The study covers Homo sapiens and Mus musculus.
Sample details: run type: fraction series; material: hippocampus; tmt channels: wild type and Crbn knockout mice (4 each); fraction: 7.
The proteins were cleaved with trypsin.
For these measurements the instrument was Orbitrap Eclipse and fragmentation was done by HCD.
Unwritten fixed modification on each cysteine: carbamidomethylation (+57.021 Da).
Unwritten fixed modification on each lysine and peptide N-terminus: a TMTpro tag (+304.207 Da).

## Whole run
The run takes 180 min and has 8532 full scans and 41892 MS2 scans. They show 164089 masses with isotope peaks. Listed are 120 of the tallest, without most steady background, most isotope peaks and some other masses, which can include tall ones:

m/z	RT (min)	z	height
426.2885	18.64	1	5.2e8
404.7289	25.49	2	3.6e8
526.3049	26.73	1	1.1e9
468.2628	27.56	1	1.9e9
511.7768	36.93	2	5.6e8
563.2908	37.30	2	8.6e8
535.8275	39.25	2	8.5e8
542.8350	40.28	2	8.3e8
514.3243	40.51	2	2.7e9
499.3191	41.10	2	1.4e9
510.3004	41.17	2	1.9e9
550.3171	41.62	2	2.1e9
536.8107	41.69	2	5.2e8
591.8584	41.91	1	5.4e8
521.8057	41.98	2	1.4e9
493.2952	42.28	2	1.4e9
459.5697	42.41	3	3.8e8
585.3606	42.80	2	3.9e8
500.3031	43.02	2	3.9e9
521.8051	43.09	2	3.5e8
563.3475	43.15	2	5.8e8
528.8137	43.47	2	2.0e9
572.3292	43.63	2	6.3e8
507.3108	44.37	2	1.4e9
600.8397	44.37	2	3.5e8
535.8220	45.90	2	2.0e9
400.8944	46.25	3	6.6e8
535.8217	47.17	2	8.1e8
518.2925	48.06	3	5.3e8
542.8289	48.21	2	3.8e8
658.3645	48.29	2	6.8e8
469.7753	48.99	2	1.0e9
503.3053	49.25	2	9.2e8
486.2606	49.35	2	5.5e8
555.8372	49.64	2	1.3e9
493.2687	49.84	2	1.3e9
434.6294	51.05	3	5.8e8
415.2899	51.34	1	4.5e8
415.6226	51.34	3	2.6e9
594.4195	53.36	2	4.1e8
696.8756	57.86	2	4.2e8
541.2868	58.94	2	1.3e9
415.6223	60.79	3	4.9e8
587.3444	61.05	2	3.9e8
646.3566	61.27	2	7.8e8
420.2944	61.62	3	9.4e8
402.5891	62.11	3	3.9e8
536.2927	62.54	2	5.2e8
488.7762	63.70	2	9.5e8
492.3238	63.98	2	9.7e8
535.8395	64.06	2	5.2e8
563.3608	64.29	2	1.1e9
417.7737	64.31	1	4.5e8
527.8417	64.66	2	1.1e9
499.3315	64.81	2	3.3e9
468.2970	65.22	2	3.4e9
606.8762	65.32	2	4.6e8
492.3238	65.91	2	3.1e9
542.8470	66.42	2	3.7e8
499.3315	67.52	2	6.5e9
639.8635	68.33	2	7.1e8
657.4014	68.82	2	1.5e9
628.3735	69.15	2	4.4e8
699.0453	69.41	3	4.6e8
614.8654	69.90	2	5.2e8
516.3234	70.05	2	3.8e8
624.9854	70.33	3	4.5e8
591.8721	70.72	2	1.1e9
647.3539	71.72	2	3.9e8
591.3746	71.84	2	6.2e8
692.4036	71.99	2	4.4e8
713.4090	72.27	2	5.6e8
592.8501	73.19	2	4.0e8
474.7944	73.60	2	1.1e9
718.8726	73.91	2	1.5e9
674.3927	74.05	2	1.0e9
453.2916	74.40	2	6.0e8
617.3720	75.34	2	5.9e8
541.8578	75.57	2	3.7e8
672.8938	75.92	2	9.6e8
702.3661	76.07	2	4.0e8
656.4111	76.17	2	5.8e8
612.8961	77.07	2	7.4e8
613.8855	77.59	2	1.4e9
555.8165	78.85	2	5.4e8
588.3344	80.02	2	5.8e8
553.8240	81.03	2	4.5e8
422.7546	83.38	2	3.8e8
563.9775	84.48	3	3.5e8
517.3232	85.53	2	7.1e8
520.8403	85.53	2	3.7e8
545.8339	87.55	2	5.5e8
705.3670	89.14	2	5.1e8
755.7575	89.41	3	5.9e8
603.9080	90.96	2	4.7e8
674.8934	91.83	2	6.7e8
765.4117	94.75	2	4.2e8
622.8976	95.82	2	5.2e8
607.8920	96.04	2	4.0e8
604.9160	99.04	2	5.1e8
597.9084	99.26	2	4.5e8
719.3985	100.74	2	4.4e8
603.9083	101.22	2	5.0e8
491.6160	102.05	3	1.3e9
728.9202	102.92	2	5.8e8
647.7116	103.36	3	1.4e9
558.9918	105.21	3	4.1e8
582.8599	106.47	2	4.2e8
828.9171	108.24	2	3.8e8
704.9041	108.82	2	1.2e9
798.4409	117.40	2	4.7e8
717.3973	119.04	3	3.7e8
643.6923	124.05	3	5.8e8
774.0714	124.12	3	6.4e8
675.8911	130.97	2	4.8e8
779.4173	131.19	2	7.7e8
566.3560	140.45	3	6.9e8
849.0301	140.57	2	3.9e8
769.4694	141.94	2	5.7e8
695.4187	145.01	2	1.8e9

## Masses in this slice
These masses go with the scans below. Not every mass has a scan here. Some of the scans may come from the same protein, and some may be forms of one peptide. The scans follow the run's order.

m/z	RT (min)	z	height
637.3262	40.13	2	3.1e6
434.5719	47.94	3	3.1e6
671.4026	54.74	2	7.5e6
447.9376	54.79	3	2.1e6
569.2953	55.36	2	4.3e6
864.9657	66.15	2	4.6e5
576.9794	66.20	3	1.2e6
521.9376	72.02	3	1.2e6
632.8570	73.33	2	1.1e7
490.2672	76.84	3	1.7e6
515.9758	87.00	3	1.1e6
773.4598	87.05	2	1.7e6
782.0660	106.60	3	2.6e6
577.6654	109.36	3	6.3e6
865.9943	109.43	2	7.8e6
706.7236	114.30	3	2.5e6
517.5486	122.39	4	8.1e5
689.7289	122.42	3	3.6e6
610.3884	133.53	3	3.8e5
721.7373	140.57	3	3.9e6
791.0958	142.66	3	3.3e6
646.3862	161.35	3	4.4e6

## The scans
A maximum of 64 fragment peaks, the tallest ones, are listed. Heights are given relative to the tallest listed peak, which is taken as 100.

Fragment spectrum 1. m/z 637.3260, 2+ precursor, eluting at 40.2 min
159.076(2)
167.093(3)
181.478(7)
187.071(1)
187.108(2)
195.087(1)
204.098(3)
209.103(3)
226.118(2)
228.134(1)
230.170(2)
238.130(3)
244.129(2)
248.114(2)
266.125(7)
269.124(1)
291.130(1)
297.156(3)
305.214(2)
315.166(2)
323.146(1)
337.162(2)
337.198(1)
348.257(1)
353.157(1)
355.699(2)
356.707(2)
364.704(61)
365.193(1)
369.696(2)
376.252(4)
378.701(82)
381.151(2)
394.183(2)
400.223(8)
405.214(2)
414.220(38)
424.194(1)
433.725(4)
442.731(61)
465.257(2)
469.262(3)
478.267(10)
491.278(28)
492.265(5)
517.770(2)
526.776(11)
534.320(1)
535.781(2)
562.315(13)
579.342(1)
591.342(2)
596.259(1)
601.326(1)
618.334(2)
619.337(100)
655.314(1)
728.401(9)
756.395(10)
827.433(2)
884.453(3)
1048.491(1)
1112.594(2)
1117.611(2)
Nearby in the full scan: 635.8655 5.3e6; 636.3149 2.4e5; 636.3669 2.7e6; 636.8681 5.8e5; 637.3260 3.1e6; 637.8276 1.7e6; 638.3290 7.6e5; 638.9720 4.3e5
Possible peptides: {"ADAGHAGVSAN": 0.99}
Identified fragments: 159.076 (internal-SA), 167.093 (internal-GH-CO), 187.071 (y2-NH3), 187.108 (internal-VS), 195.087 (internal-GH), 204.098 (y2), 209.103 (internal-HA), 226.118 (internal-GVS-H2O), 228.134 (internal-AGV), 244.129 (internal-GVS), 266.125 (internal-AGH), 291.130 (y3), 305.214 (tag ion), 315.166 (internal-AGVS), 323.146 (internal-GHAG), 337.162 (internal-AGHA), 348.257 (a1), 365.193 (internal-HAGV), 369.696 (b5-H2O²⁺), 376.252 (b1), 378.701 (b5²⁺), 381.151 (internal-DAGH), 405.214 (b6-H2O²⁺), 414.220 (b6²⁺), 433.725 (b7-H2O²⁺), 442.731 (b7²⁺), 491.278 (b2), 492.265 (b8²⁺), 526.776 (b9-H2O²⁺), 534.320 (a3), 535.781 (b9²⁺), 562.315 (b3), 591.342 (a4), 601.326 (b4-H2O), 619.337 (b4), 655.314 (y7), 728.401 (a5), 756.395 (b5), 827.433 (b6), 884.453 (b7)

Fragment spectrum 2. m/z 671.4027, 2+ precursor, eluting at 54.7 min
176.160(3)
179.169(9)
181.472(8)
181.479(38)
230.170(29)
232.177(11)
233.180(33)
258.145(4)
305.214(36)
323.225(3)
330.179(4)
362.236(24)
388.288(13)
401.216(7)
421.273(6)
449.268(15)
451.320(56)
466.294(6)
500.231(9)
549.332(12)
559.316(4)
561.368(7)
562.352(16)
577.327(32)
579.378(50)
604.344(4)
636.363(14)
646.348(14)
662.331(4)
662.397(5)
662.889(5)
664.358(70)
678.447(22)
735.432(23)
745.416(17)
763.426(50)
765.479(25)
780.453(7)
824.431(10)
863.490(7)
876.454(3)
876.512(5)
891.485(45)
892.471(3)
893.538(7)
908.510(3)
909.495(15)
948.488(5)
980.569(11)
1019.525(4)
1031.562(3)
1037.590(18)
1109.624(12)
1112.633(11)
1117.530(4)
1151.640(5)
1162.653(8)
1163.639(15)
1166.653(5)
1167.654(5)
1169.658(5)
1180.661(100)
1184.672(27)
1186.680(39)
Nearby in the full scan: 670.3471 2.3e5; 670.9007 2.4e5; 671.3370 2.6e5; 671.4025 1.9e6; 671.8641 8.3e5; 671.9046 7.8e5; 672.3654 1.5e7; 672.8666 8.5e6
Possible peptides: {"GSQSVQK": 0.99}
Identified fragments: 305.214 (tag ion), 362.236 (b1), 421.273 (a2), 449.268 (b2), 451.320 (y1), 549.332 (a3), 559.316 (b3-H2O), 561.368 (y2-H2O), 562.352 (y2-NH3), 577.327 (b3), 579.378 (y2), 636.363 (a4), 646.348 (b4-H2O), 662.397 (parent-H2O²⁺), 662.889 (parent-NH3²⁺), 664.358 (b4), 678.447 (y3), 735.432 (a5), 745.416 (b5-H2O), 763.426 (b5), 765.479 (y4), 863.490 (a6), 876.512 (y5-NH3), 891.485 (b6), 893.538 (y5), 980.569 (y6)

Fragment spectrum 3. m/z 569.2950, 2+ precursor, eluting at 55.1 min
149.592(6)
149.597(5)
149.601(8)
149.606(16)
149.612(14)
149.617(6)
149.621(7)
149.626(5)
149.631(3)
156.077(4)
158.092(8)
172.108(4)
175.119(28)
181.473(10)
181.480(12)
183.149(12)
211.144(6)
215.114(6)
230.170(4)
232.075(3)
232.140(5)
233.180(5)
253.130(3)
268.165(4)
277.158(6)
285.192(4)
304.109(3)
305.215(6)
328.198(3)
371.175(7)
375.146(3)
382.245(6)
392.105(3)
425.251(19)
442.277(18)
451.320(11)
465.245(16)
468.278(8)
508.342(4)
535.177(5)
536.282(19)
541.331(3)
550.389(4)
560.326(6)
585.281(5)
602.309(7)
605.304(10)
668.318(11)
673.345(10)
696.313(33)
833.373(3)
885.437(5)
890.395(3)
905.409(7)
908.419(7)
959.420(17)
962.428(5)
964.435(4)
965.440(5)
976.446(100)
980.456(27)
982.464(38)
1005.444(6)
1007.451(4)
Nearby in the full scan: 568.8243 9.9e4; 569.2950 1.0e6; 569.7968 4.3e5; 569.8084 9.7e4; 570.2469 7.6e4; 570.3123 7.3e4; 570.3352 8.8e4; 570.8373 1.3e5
Possible peptides: {"CACPLGR": 0.98}
Identified fragments: 158.092 (y1-NH3), 175.119 (y1), 215.114 (y2-NH3), 232.140 (y2), 268.165 (internal-PLG), 305.215 (tag ion), 328.198 (y3-NH3), 371.175 (internal-CPL), 425.251 (y4-NH3), 442.277 (y4), 465.245 (b1), 536.282 (b2), 585.281 (y5-NH3), 602.309 (y5), 668.318 (a3), 673.345 (y6), 696.313 (b3)

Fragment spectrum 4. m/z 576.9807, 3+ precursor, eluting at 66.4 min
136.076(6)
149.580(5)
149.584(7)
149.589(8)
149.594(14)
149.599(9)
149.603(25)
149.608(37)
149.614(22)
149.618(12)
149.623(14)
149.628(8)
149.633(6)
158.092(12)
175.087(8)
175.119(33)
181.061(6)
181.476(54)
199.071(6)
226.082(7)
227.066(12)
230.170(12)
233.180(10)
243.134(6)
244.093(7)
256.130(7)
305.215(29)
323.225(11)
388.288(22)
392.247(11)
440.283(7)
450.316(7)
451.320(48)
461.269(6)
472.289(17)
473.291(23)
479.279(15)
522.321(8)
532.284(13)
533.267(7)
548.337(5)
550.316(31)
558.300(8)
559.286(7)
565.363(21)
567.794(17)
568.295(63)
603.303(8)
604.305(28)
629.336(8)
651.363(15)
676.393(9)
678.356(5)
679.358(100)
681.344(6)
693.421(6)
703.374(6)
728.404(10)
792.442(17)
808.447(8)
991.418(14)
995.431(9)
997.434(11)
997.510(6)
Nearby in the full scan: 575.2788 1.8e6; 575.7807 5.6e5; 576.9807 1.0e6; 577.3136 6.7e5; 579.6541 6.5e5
Possible peptides: {"SSAELEDQNK": 0.99}
Identified fragments: 305.215 (tag ion), 392.247 (b1), 451.320 (y1), 461.269 (b2-H2O), 479.279 (b2), 522.321 (a3), 548.337 (y2-NH3), 550.316 (b3), 565.363 (y2), 651.363 (a4), 676.393 (y3-NH3), 679.358 (b4), 693.421 (y3), 792.442 (b5), 808.447 (y4)

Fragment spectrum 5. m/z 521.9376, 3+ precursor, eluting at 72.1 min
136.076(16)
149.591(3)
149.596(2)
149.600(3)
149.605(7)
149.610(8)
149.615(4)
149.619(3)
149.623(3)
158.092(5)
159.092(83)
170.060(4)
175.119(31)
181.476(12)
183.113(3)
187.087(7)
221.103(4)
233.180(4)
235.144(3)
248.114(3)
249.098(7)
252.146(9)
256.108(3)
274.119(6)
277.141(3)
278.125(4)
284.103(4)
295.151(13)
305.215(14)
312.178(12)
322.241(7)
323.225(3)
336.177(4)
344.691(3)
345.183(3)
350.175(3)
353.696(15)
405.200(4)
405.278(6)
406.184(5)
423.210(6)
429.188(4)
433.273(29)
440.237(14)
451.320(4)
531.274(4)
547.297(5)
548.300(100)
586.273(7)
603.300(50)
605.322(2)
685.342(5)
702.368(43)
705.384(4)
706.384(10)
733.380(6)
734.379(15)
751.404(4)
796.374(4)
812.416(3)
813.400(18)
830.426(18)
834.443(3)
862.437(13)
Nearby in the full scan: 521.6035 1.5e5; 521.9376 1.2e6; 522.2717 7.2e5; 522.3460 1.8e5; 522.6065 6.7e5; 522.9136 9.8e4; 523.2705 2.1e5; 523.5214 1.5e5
Possible peptides: {"QDWQVYQHR": 0.99}
Identified fragments: 136.076 (Y immonium), 158.092 (y1-NH3), 159.092 (W immonium), 175.119 (y1), 295.151 (y2-NH3), 305.215 (tag ion), 312.178 (y2), 405.278 (a1), 423.210 (y3-NH3), 429.188 (internal-YQH), 433.273 (b1), 440.237 (y3), 531.274 (b2-NH3), 548.300 (b2), 586.273 (y4-NH3), 603.300 (y4), 685.342 (y5-NH3), 702.368 (y5), 706.384 (a3), 734.379 (b3), 813.400 (y6-NH3), 830.426 (y6), 834.443 (a4), 862.437 (b4)

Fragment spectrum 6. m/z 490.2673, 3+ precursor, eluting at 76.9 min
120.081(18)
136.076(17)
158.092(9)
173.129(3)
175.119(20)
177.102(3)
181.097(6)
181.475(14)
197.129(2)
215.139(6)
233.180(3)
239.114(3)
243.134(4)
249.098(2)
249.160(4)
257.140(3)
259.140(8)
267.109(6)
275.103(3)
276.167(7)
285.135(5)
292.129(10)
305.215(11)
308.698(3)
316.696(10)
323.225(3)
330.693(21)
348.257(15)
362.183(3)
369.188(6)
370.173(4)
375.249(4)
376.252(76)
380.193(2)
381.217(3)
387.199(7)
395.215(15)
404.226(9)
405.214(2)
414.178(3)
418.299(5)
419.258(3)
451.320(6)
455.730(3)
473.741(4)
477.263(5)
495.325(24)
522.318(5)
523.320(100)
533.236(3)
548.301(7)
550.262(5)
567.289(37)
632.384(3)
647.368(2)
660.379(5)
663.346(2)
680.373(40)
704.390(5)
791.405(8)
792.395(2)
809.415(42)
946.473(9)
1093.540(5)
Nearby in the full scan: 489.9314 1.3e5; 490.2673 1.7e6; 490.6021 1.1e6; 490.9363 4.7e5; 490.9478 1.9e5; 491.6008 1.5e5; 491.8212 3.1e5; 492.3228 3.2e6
Possible peptides: {"AFHEIYQTR": 0.99}
Identified fragments: 120.081 (F immonium), 136.076 (Y immonium), 158.092 (y1-NH3), 175.119 (y1), 215.139 (internal-EI-CO), 239.114 (internal-HE-CO), 243.134 (internal-EI), 249.098 (internal-HE-H2O), 257.140 (internal-FH-CO), 259.140 (y2-NH3), 267.109 (internal-HE), 276.167 (y2), 285.135 (internal-FH), 292.129 (internal-YQ), 305.215 (tag ion), 330.693 (b3²⁺), 348.257 (a1), 362.183 (internal-HEI-H2O), 376.252 (b1), 380.193 (internal-HEI), 387.199 (y3-NH3), 395.215 (b4²⁺), 404.226 (y3), 405.214 (y6²⁺), 414.178 (internal-FHE), 473.741 (y7²⁺), 495.325 (a2), 523.320 (b2), 550.262 (y4-NH3), 567.289 (y4), 632.384 (a3), 660.379 (b3), 663.346 (y5-NH3), 680.373 (y5), 791.405 (y6-H2O), 792.395 (y6-NH3), 809.415 (y6), 946.473 (y7), 1093.540 (y8)

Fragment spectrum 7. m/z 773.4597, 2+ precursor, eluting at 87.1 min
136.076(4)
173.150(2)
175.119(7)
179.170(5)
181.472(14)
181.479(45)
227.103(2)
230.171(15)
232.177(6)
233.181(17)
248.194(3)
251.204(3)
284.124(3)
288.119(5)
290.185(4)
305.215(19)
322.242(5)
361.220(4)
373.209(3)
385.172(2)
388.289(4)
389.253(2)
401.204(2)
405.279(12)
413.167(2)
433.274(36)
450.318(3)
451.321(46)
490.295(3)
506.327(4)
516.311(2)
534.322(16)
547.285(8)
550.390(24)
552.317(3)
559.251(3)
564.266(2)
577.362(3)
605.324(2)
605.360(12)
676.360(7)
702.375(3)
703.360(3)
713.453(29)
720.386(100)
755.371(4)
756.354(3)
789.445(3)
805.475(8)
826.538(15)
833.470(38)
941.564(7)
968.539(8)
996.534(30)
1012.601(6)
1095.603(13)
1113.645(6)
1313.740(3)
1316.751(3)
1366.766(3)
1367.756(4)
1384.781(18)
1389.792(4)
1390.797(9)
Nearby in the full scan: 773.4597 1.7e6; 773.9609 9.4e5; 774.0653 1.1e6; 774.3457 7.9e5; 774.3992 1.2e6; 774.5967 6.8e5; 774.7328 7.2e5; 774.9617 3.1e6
Possible peptides: {"QTADIYVK": 0.99}
Identified fragments: 136.076 (Y immonium), 288.119 (internal-TAD), 305.215 (tag ion), 401.204 (internal-TADI), 405.279 (a1), 433.274 (b1), 451.321 (y1), 506.327 (a2), 516.311 (b2-H2O), 534.322 (b2), 550.390 (y2), 577.362 (a3), 605.360 (b3), 702.375 (b4-H2O), 703.360 (b4-NH3), 713.453 (y3), 720.386 (b4), 805.475 (a5), 826.538 (y4), 833.470 (b5), 941.564 (y5), 968.539 (a6), 996.534 (b6), 1012.601 (y6), 1095.603 (b7), 1113.645 (y7)

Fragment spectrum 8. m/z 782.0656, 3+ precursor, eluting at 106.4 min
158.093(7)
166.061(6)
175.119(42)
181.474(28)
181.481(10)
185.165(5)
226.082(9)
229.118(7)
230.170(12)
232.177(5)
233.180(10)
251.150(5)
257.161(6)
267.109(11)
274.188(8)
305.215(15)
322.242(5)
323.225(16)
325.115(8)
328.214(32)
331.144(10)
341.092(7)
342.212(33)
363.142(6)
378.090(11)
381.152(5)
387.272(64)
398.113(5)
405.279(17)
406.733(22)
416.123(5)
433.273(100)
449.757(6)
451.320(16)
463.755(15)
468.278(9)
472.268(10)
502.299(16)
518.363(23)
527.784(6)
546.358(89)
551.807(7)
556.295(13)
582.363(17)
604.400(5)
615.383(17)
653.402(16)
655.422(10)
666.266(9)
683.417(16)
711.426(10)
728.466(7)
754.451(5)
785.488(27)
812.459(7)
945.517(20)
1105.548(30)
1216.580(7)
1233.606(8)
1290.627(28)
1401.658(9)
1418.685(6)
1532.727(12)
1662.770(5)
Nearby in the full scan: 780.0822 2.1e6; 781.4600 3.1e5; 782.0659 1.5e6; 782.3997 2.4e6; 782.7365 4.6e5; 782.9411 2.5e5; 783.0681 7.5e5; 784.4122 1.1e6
Possible peptides: {"QIHENQGQCCGLIDLVR": 0.99}
Identified fragments: 158.093 (y1-NH3), 175.119 (y1), 229.118 (internal-ID), 251.150 (internal-IH), 257.161 (y2-NH3), 267.109 (internal-HE), 274.188 (y2), 305.215 (tag ion), 331.144 (internal-CGL), 342.212 (b3²⁺), 363.142 (internal-HEN-H2O), 378.090 (internal-CCG), 381.152 (internal-HEN), 387.272 (y3), 405.279 (a1), 406.733 (b4²⁺), 433.273 (b1), 463.755 (b5²⁺), 502.299 (y4), 518.363 (a2), 527.784 (b6²⁺), 546.358 (b2), 556.295 (b7²⁺), 615.383 (y5), 655.422 (a3), 683.417 (b3), 728.466 (y6), 785.488 (y7), 812.459 (b4), 945.517 (y8), 1105.548 (y9), 1216.580 (y10-NH3), 1233.606 (y10), 1290.627 (y11), 1401.658 (y12-NH3), 1418.685 (y12), 1532.727 (y13)

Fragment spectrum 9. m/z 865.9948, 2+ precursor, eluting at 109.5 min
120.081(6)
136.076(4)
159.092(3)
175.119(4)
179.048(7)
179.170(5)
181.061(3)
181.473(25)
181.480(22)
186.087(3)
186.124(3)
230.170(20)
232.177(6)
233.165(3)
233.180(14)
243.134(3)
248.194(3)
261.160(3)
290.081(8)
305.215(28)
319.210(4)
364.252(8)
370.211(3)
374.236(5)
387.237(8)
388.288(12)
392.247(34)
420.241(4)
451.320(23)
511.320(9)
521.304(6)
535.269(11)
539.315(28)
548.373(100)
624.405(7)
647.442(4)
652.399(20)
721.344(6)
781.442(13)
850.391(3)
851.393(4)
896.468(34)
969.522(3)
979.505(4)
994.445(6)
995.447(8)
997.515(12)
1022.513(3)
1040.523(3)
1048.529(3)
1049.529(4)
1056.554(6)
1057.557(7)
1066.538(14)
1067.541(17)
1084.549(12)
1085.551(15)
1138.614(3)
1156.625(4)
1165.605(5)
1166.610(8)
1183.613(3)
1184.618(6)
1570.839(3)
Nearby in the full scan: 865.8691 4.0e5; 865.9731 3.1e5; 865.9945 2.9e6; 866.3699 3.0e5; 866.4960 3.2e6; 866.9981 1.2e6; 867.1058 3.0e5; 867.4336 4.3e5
Possible peptides: {"SFLEDTSVPK": 0.99}
Identified fragments: 120.081 (F immonium), 233.165 (internal-FL-CO), 243.134 (internal-LE), 261.160 (internal-FL), 305.215 (tag ion), 364.252 (a1), 392.247 (b1), 451.320 (y1), 511.320 (a2), 521.304 (b2-H2O), 539.315 (b2), 548.373 (y2), 624.405 (a3), 647.442 (y3), 652.399 (b3), 781.442 (b4), 896.468 (b5), 969.522 (a6), 979.505 (b6-H2O), 997.515 (b6), 1056.554 (a7), 1057.557 (a7+i), 1066.538 (b7-H2O), 1067.541 (b7-H2O+i), 1084.549 (b7), 1085.551 (b7+i), 1165.605 (b8-H2O), 1183.613 (b8)

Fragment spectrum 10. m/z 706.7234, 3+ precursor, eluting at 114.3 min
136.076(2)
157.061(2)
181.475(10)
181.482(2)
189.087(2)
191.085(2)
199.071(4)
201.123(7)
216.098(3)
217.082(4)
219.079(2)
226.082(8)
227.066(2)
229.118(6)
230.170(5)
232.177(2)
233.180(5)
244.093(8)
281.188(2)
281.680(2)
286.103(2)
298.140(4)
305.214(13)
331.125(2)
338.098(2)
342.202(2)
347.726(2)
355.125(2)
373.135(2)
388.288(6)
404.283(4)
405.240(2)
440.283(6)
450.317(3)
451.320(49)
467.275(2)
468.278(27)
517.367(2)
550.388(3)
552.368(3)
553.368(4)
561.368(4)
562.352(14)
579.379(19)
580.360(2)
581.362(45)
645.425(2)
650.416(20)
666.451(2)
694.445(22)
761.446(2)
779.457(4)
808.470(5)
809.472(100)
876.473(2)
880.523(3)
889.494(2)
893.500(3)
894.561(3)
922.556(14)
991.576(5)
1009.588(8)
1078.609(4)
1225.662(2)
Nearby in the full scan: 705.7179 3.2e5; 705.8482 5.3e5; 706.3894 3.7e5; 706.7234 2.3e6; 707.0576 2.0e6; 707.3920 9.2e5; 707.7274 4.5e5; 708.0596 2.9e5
Possible peptides: {"YLIDISSENEAQK": 0.99}
Identified fragments: 136.076 (Y immonium), 189.087 (internal-SE-CO), 199.071 (internal-SE-H2O), 201.123 (internal-IS), 216.098 (internal-EN-CO), 217.082 (internal-SE), 226.082 (internal-EN-H2O), 229.118 (internal-ID), 244.093 (internal-EN), 281.680 (y2-NH3²⁺), 305.214 (tag ion), 331.125 (internal-SEN), 342.202 (internal-LID), 355.125 (internal-ENE-H2O), 373.135 (internal-ENE), 440.283 (a1), 451.320 (y1), 468.278 (b1), 553.368 (a2), 561.368 (y2-H2O), 562.352 (y2-NH3), 579.379 (y2), 581.362 (b2), 650.416 (y3), 666.451 (a3), 694.445 (b3), 761.446 (y4-H2O), 779.457 (y4), 809.472 (b4), 876.473 (y5-NH3), 893.500 (y5), 894.561 (a5), 922.556 (b5), 991.576 (b6-H2O), 1009.588 (b6), 1078.609 (b7-H2O), 1225.662 (b8)

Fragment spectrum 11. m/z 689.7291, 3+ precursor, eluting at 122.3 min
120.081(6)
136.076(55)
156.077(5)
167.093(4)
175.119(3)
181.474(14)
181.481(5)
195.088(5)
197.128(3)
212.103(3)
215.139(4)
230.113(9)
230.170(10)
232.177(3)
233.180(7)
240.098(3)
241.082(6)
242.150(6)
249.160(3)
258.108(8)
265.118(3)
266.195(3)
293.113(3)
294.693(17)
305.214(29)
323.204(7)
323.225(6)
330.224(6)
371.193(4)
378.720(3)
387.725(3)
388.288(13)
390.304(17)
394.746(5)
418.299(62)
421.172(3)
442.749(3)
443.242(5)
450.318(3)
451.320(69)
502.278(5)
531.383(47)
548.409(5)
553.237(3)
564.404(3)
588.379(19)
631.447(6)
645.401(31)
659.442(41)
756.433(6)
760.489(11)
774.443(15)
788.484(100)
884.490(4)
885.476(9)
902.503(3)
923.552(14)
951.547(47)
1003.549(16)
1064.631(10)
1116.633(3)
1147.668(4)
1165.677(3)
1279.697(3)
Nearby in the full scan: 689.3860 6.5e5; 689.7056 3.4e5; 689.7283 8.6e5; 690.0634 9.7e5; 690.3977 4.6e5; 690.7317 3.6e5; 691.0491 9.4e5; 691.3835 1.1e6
Possible peptides: {"ILQEYITQEGHK": 0.99}
Identified fragments: 136.076 (Y immonium), 167.093 (internal-GH-CO), 195.088 (internal-GH), 197.128 (internal-IT-H2O), 212.103 (internal-TQ-H2O), 215.139 (internal-IT), 230.113 (internal-TQ), 240.098 (internal-QE-H2O), 242.150 (internal-LQ), 258.108 (internal-QE), 265.118 (internal-EY-CO), 293.113 (internal-EY), 294.693 (y2²⁺), 305.214 (tag ion), 323.204 (y3²⁺), 371.193 (internal-LQE), 378.720 (y4-H2O²⁺), 387.725 (y4²⁺), 390.304 (a1), 418.299 (b1), 421.172 (internal-QEY), 442.749 (y5-H2O²⁺), 443.242 (y5-NH3²⁺), 451.320 (y1), 502.278 (y6²⁺), 531.383 (b2), 588.379 (y2), 631.447 (a3), 645.401 (y3), 659.442 (b3), 756.433 (y4-H2O), 760.489 (a4), 774.443 (y4), 788.484 (b4), 884.490 (y5-H2O), 885.476 (y5-NH3), 902.503 (y5), 923.552 (a5), 951.547 (b5), 1003.549 (y6), 1064.631 (b6), 1116.633 (y7), 1147.668 (b7-H2O), 1165.677 (b7), 1279.697 (y8)

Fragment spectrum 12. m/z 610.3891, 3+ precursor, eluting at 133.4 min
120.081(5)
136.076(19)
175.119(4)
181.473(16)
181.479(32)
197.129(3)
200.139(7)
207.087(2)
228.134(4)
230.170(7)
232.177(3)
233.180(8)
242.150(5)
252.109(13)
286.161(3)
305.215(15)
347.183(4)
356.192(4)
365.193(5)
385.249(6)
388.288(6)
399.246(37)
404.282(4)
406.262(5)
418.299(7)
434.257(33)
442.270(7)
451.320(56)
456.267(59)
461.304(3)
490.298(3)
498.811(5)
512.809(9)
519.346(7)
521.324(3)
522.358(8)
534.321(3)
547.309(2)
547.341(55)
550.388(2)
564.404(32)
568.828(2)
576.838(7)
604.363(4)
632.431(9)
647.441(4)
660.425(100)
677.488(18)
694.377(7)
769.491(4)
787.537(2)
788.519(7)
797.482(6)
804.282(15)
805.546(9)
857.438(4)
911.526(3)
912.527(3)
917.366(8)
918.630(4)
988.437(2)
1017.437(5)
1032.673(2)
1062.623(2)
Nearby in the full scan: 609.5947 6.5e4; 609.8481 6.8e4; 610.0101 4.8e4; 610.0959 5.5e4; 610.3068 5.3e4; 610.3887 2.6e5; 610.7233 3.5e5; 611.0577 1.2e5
Possible peptides: {"ELLHNIQLLK": 0.50, "EILHNIQLLK": 0.50}
Identified fragments (top candidate): 200.139 (internal-NI-CO), 228.134 (internal-NI), 242.150 (internal-IQ), 252.109 (internal-HN), 305.215 (tag ion), 356.192 (internal-NIQ), 365.193 (internal-LHN), 399.246 (b4²⁺), 406.262 (a1), 434.257 (b1), 451.320 (y1), 456.267 (b5²⁺), 512.809 (b6²⁺), 519.346 (a2), 547.341 (b2), 564.404 (y2), 576.838 (b7²⁺), 632.431 (a3), 660.425 (b3), 677.488 (y3), 769.491 (a4), 787.537 (y4-H2O), 788.519 (y4-NH3), 797.482 (b4), 805.546 (y4), 911.526 (b5), 912.527 (b5+i), 918.630 (y5), 1032.673 (y6)

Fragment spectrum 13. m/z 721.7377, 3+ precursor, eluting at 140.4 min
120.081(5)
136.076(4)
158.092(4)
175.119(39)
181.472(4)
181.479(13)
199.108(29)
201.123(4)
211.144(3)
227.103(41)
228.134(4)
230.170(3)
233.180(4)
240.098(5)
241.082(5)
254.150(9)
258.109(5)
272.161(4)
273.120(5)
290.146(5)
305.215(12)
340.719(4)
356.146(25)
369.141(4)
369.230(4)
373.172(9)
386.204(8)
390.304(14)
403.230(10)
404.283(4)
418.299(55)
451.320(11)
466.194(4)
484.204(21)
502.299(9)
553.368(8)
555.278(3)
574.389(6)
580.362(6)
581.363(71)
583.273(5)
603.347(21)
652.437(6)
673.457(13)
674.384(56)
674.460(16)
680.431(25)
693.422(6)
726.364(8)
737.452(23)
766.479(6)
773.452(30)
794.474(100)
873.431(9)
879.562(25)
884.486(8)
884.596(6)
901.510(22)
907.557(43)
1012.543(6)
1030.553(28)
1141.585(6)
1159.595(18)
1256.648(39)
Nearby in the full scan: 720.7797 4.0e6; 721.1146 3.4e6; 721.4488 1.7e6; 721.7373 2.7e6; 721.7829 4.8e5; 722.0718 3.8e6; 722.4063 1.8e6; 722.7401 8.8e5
Possible peptides: {"LYVGGLPEEQVATVLDR": 0.99}
Identified fragments: 136.076 (Y immonium), 158.092 (y1-NH3), 175.119 (y1), 199.108 (internal-PE-CO), 201.123 (internal-TV), 211.144 (internal-LP), 227.103 (internal-PE), 228.134 (internal-QV), 240.098 (internal-EQ-H2O), 254.150 (internal-VAT-H2O), 258.109 (internal-EQ), 272.161 (internal-VAT), 273.120 (y2-NH3), 290.146 (y2), 305.215 (tag ion), 356.146 (internal-PEE), 386.204 (y3-NH3), 390.304 (a1), 403.230 (y3), 418.299 (b1), 484.204 (internal-PEEQ), 502.299 (y4), 553.368 (a2), 581.363 (b2), 583.273 (internal-PEEQV), 603.347 (y5), 652.437 (a3), 674.384 (y6), 680.431 (b3), 737.452 (b4), 766.479 (a5), 773.452 (y7), 794.474 (b5), 879.562 (a6), 884.486 (y8-NH3), 901.510 (y8), 907.557 (b6), 1012.543 (y9-H2O), 1030.553 (y9), 1141.585 (y10-H2O), 1159.595 (y10), 1256.648 (y11)

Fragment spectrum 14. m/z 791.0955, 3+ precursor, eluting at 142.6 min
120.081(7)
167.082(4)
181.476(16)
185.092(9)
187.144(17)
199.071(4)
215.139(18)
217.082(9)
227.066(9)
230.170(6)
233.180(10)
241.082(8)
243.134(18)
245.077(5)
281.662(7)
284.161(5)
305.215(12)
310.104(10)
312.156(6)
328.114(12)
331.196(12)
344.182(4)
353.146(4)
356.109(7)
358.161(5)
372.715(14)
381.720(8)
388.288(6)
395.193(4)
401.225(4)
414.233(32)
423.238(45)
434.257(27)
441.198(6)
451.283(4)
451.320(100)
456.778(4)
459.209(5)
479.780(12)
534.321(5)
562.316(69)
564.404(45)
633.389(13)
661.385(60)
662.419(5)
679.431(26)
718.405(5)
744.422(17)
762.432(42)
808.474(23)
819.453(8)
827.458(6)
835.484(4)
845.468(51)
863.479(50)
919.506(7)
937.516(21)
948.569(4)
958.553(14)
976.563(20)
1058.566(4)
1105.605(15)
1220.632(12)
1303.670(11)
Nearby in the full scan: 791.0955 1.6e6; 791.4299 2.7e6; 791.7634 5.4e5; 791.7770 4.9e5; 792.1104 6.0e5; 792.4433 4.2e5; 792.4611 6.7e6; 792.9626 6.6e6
Possible peptides: {"EQVTTLEDTLEEDIK": 0.99}
Identified fragments: 187.144 (internal-TL-CO), 199.071 (internal-DT-H2O), 215.139 (internal-TL), 217.082 (internal-DT), 227.066 (internal-ED-H2O), 243.134 (internal-LE), 245.077 (internal-ED), 305.215 (tag ion), 344.182 (internal-TLE), 358.161 (internal-LED), 434.257 (b1), 451.320 (y1), 459.209 (internal-TLED), 534.321 (a2), 562.316 (b2), 564.404 (y2), 633.389 (a3), 661.385 (b3), 679.431 (y3), 744.422 (b4-H2O), 762.432 (b4), 808.474 (y4), 835.484 (a5), 845.468 (b5-H2O), 863.479 (b5), 919.506 (y5-H2O), 937.516 (y5), 948.569 (a6), 958.553 (b6-H2O), 976.563 (b6), 1105.605 (b7), 1220.632 (b8), 1303.670 (b9-H2O)

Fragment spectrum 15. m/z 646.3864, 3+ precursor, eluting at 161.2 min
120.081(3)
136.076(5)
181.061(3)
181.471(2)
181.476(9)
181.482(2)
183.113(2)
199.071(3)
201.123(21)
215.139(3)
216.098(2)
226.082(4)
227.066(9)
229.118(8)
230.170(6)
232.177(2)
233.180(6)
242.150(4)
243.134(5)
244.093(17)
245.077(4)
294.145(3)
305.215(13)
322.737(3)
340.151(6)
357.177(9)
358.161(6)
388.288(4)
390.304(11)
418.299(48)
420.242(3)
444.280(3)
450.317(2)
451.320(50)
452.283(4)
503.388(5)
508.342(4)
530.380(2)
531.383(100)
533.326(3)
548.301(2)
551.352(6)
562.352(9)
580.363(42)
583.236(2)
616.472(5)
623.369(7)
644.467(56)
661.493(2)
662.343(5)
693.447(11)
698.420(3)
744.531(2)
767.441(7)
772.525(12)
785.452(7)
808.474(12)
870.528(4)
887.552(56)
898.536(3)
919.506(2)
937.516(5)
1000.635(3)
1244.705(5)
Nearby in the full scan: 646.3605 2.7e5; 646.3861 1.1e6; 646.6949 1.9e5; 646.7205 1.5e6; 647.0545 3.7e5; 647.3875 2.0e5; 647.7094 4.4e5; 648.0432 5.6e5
Possible peptides: {"LLIQDLEDLEK": 0.99}
Identified fragments: 201.123 (internal-DL-CO), 215.139 (internal-LE-CO), 216.098 (internal-QD-CO), 227.066 (internal-ED-H2O), 229.118 (internal-DL), 242.150 (internal-IQ), 243.134 (internal-LE), 244.093 (internal-QD), 245.077 (internal-ED), 305.215 (tag ion), 340.151 (internal-DLE-H2O), 357.177 (internal-IQD), 358.161 (internal-DLE), 390.304 (a1), 418.299 (b1), 451.320 (y1), 503.388 (a2), 531.383 (b2), 562.352 (y2-H2O), 580.363 (y2), 616.472 (a3), 644.467 (b3), 693.447 (y3), 744.531 (a4), 772.525 (b4), 808.474 (y4), 870.528 (b5-NH3), 887.552 (b5), 919.506 (y5-H2O), 937.516 (y5), 1000.635 (b6), 1244.705 (b8)

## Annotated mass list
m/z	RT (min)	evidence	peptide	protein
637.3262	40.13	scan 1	ADAGHAGVSAN	Spin1
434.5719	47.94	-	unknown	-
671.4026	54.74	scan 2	GSQSVQK	Syne1
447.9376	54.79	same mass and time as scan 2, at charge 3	GSQSVQK	Syne1
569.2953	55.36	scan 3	CACPLGR	Agrn
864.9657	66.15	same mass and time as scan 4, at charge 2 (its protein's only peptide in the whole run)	SSAELEDQNK	Mtcl2 (rests on one peptide)
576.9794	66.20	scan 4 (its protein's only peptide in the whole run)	SSAELEDQNK	Mtcl2 (rests on one peptide)
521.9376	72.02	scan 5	QDWQVYQHR	Syne1
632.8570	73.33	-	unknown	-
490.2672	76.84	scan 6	AFHEIYQTR	Syne1
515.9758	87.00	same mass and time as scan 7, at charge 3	QTADIYVK	Syne1
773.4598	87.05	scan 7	QTADIYVK	Syne1
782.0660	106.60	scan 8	QIHENQGQCCGLIDLVR	Syne1
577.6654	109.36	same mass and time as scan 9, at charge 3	SFLEDTSVPK	Rabl6
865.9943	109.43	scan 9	SFLEDTSVPK	Rabl6
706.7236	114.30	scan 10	YLIDISSENEAQK	Syne1
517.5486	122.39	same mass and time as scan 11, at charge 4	ILQEYITQEGHK	Ap1m1
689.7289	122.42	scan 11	ILQEYITQEGHK	Ap1m1
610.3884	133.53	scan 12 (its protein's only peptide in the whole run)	ELLHNIQLLK (I or L uncertain)	PIBF1 (rests on one peptide)
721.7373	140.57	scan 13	LYVGGLPEEQVATVLDR	Agrn
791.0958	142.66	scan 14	EQVTTLEDTLEEDIK	Syne1
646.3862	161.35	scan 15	LLIQDLEDLEK	Syne1

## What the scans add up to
- Scans 2, 5, 6, 7, 8, 10, 14 and 15: 8 peptides of Nesprin-1 (Syne1, Q6ZWR6). These scans cover residues 462-470, 565-572, 744-754, 875-881, 1190-1202, 1423-1437, 2071-2087 and 3575-3583 of its 8799 residues.
- Scans 3 and 13: 2 peptides of Agrin (Agrn, A2ASQ1). These scans cover residues 1375-1391 and 1495-1501 of its 1950 residues.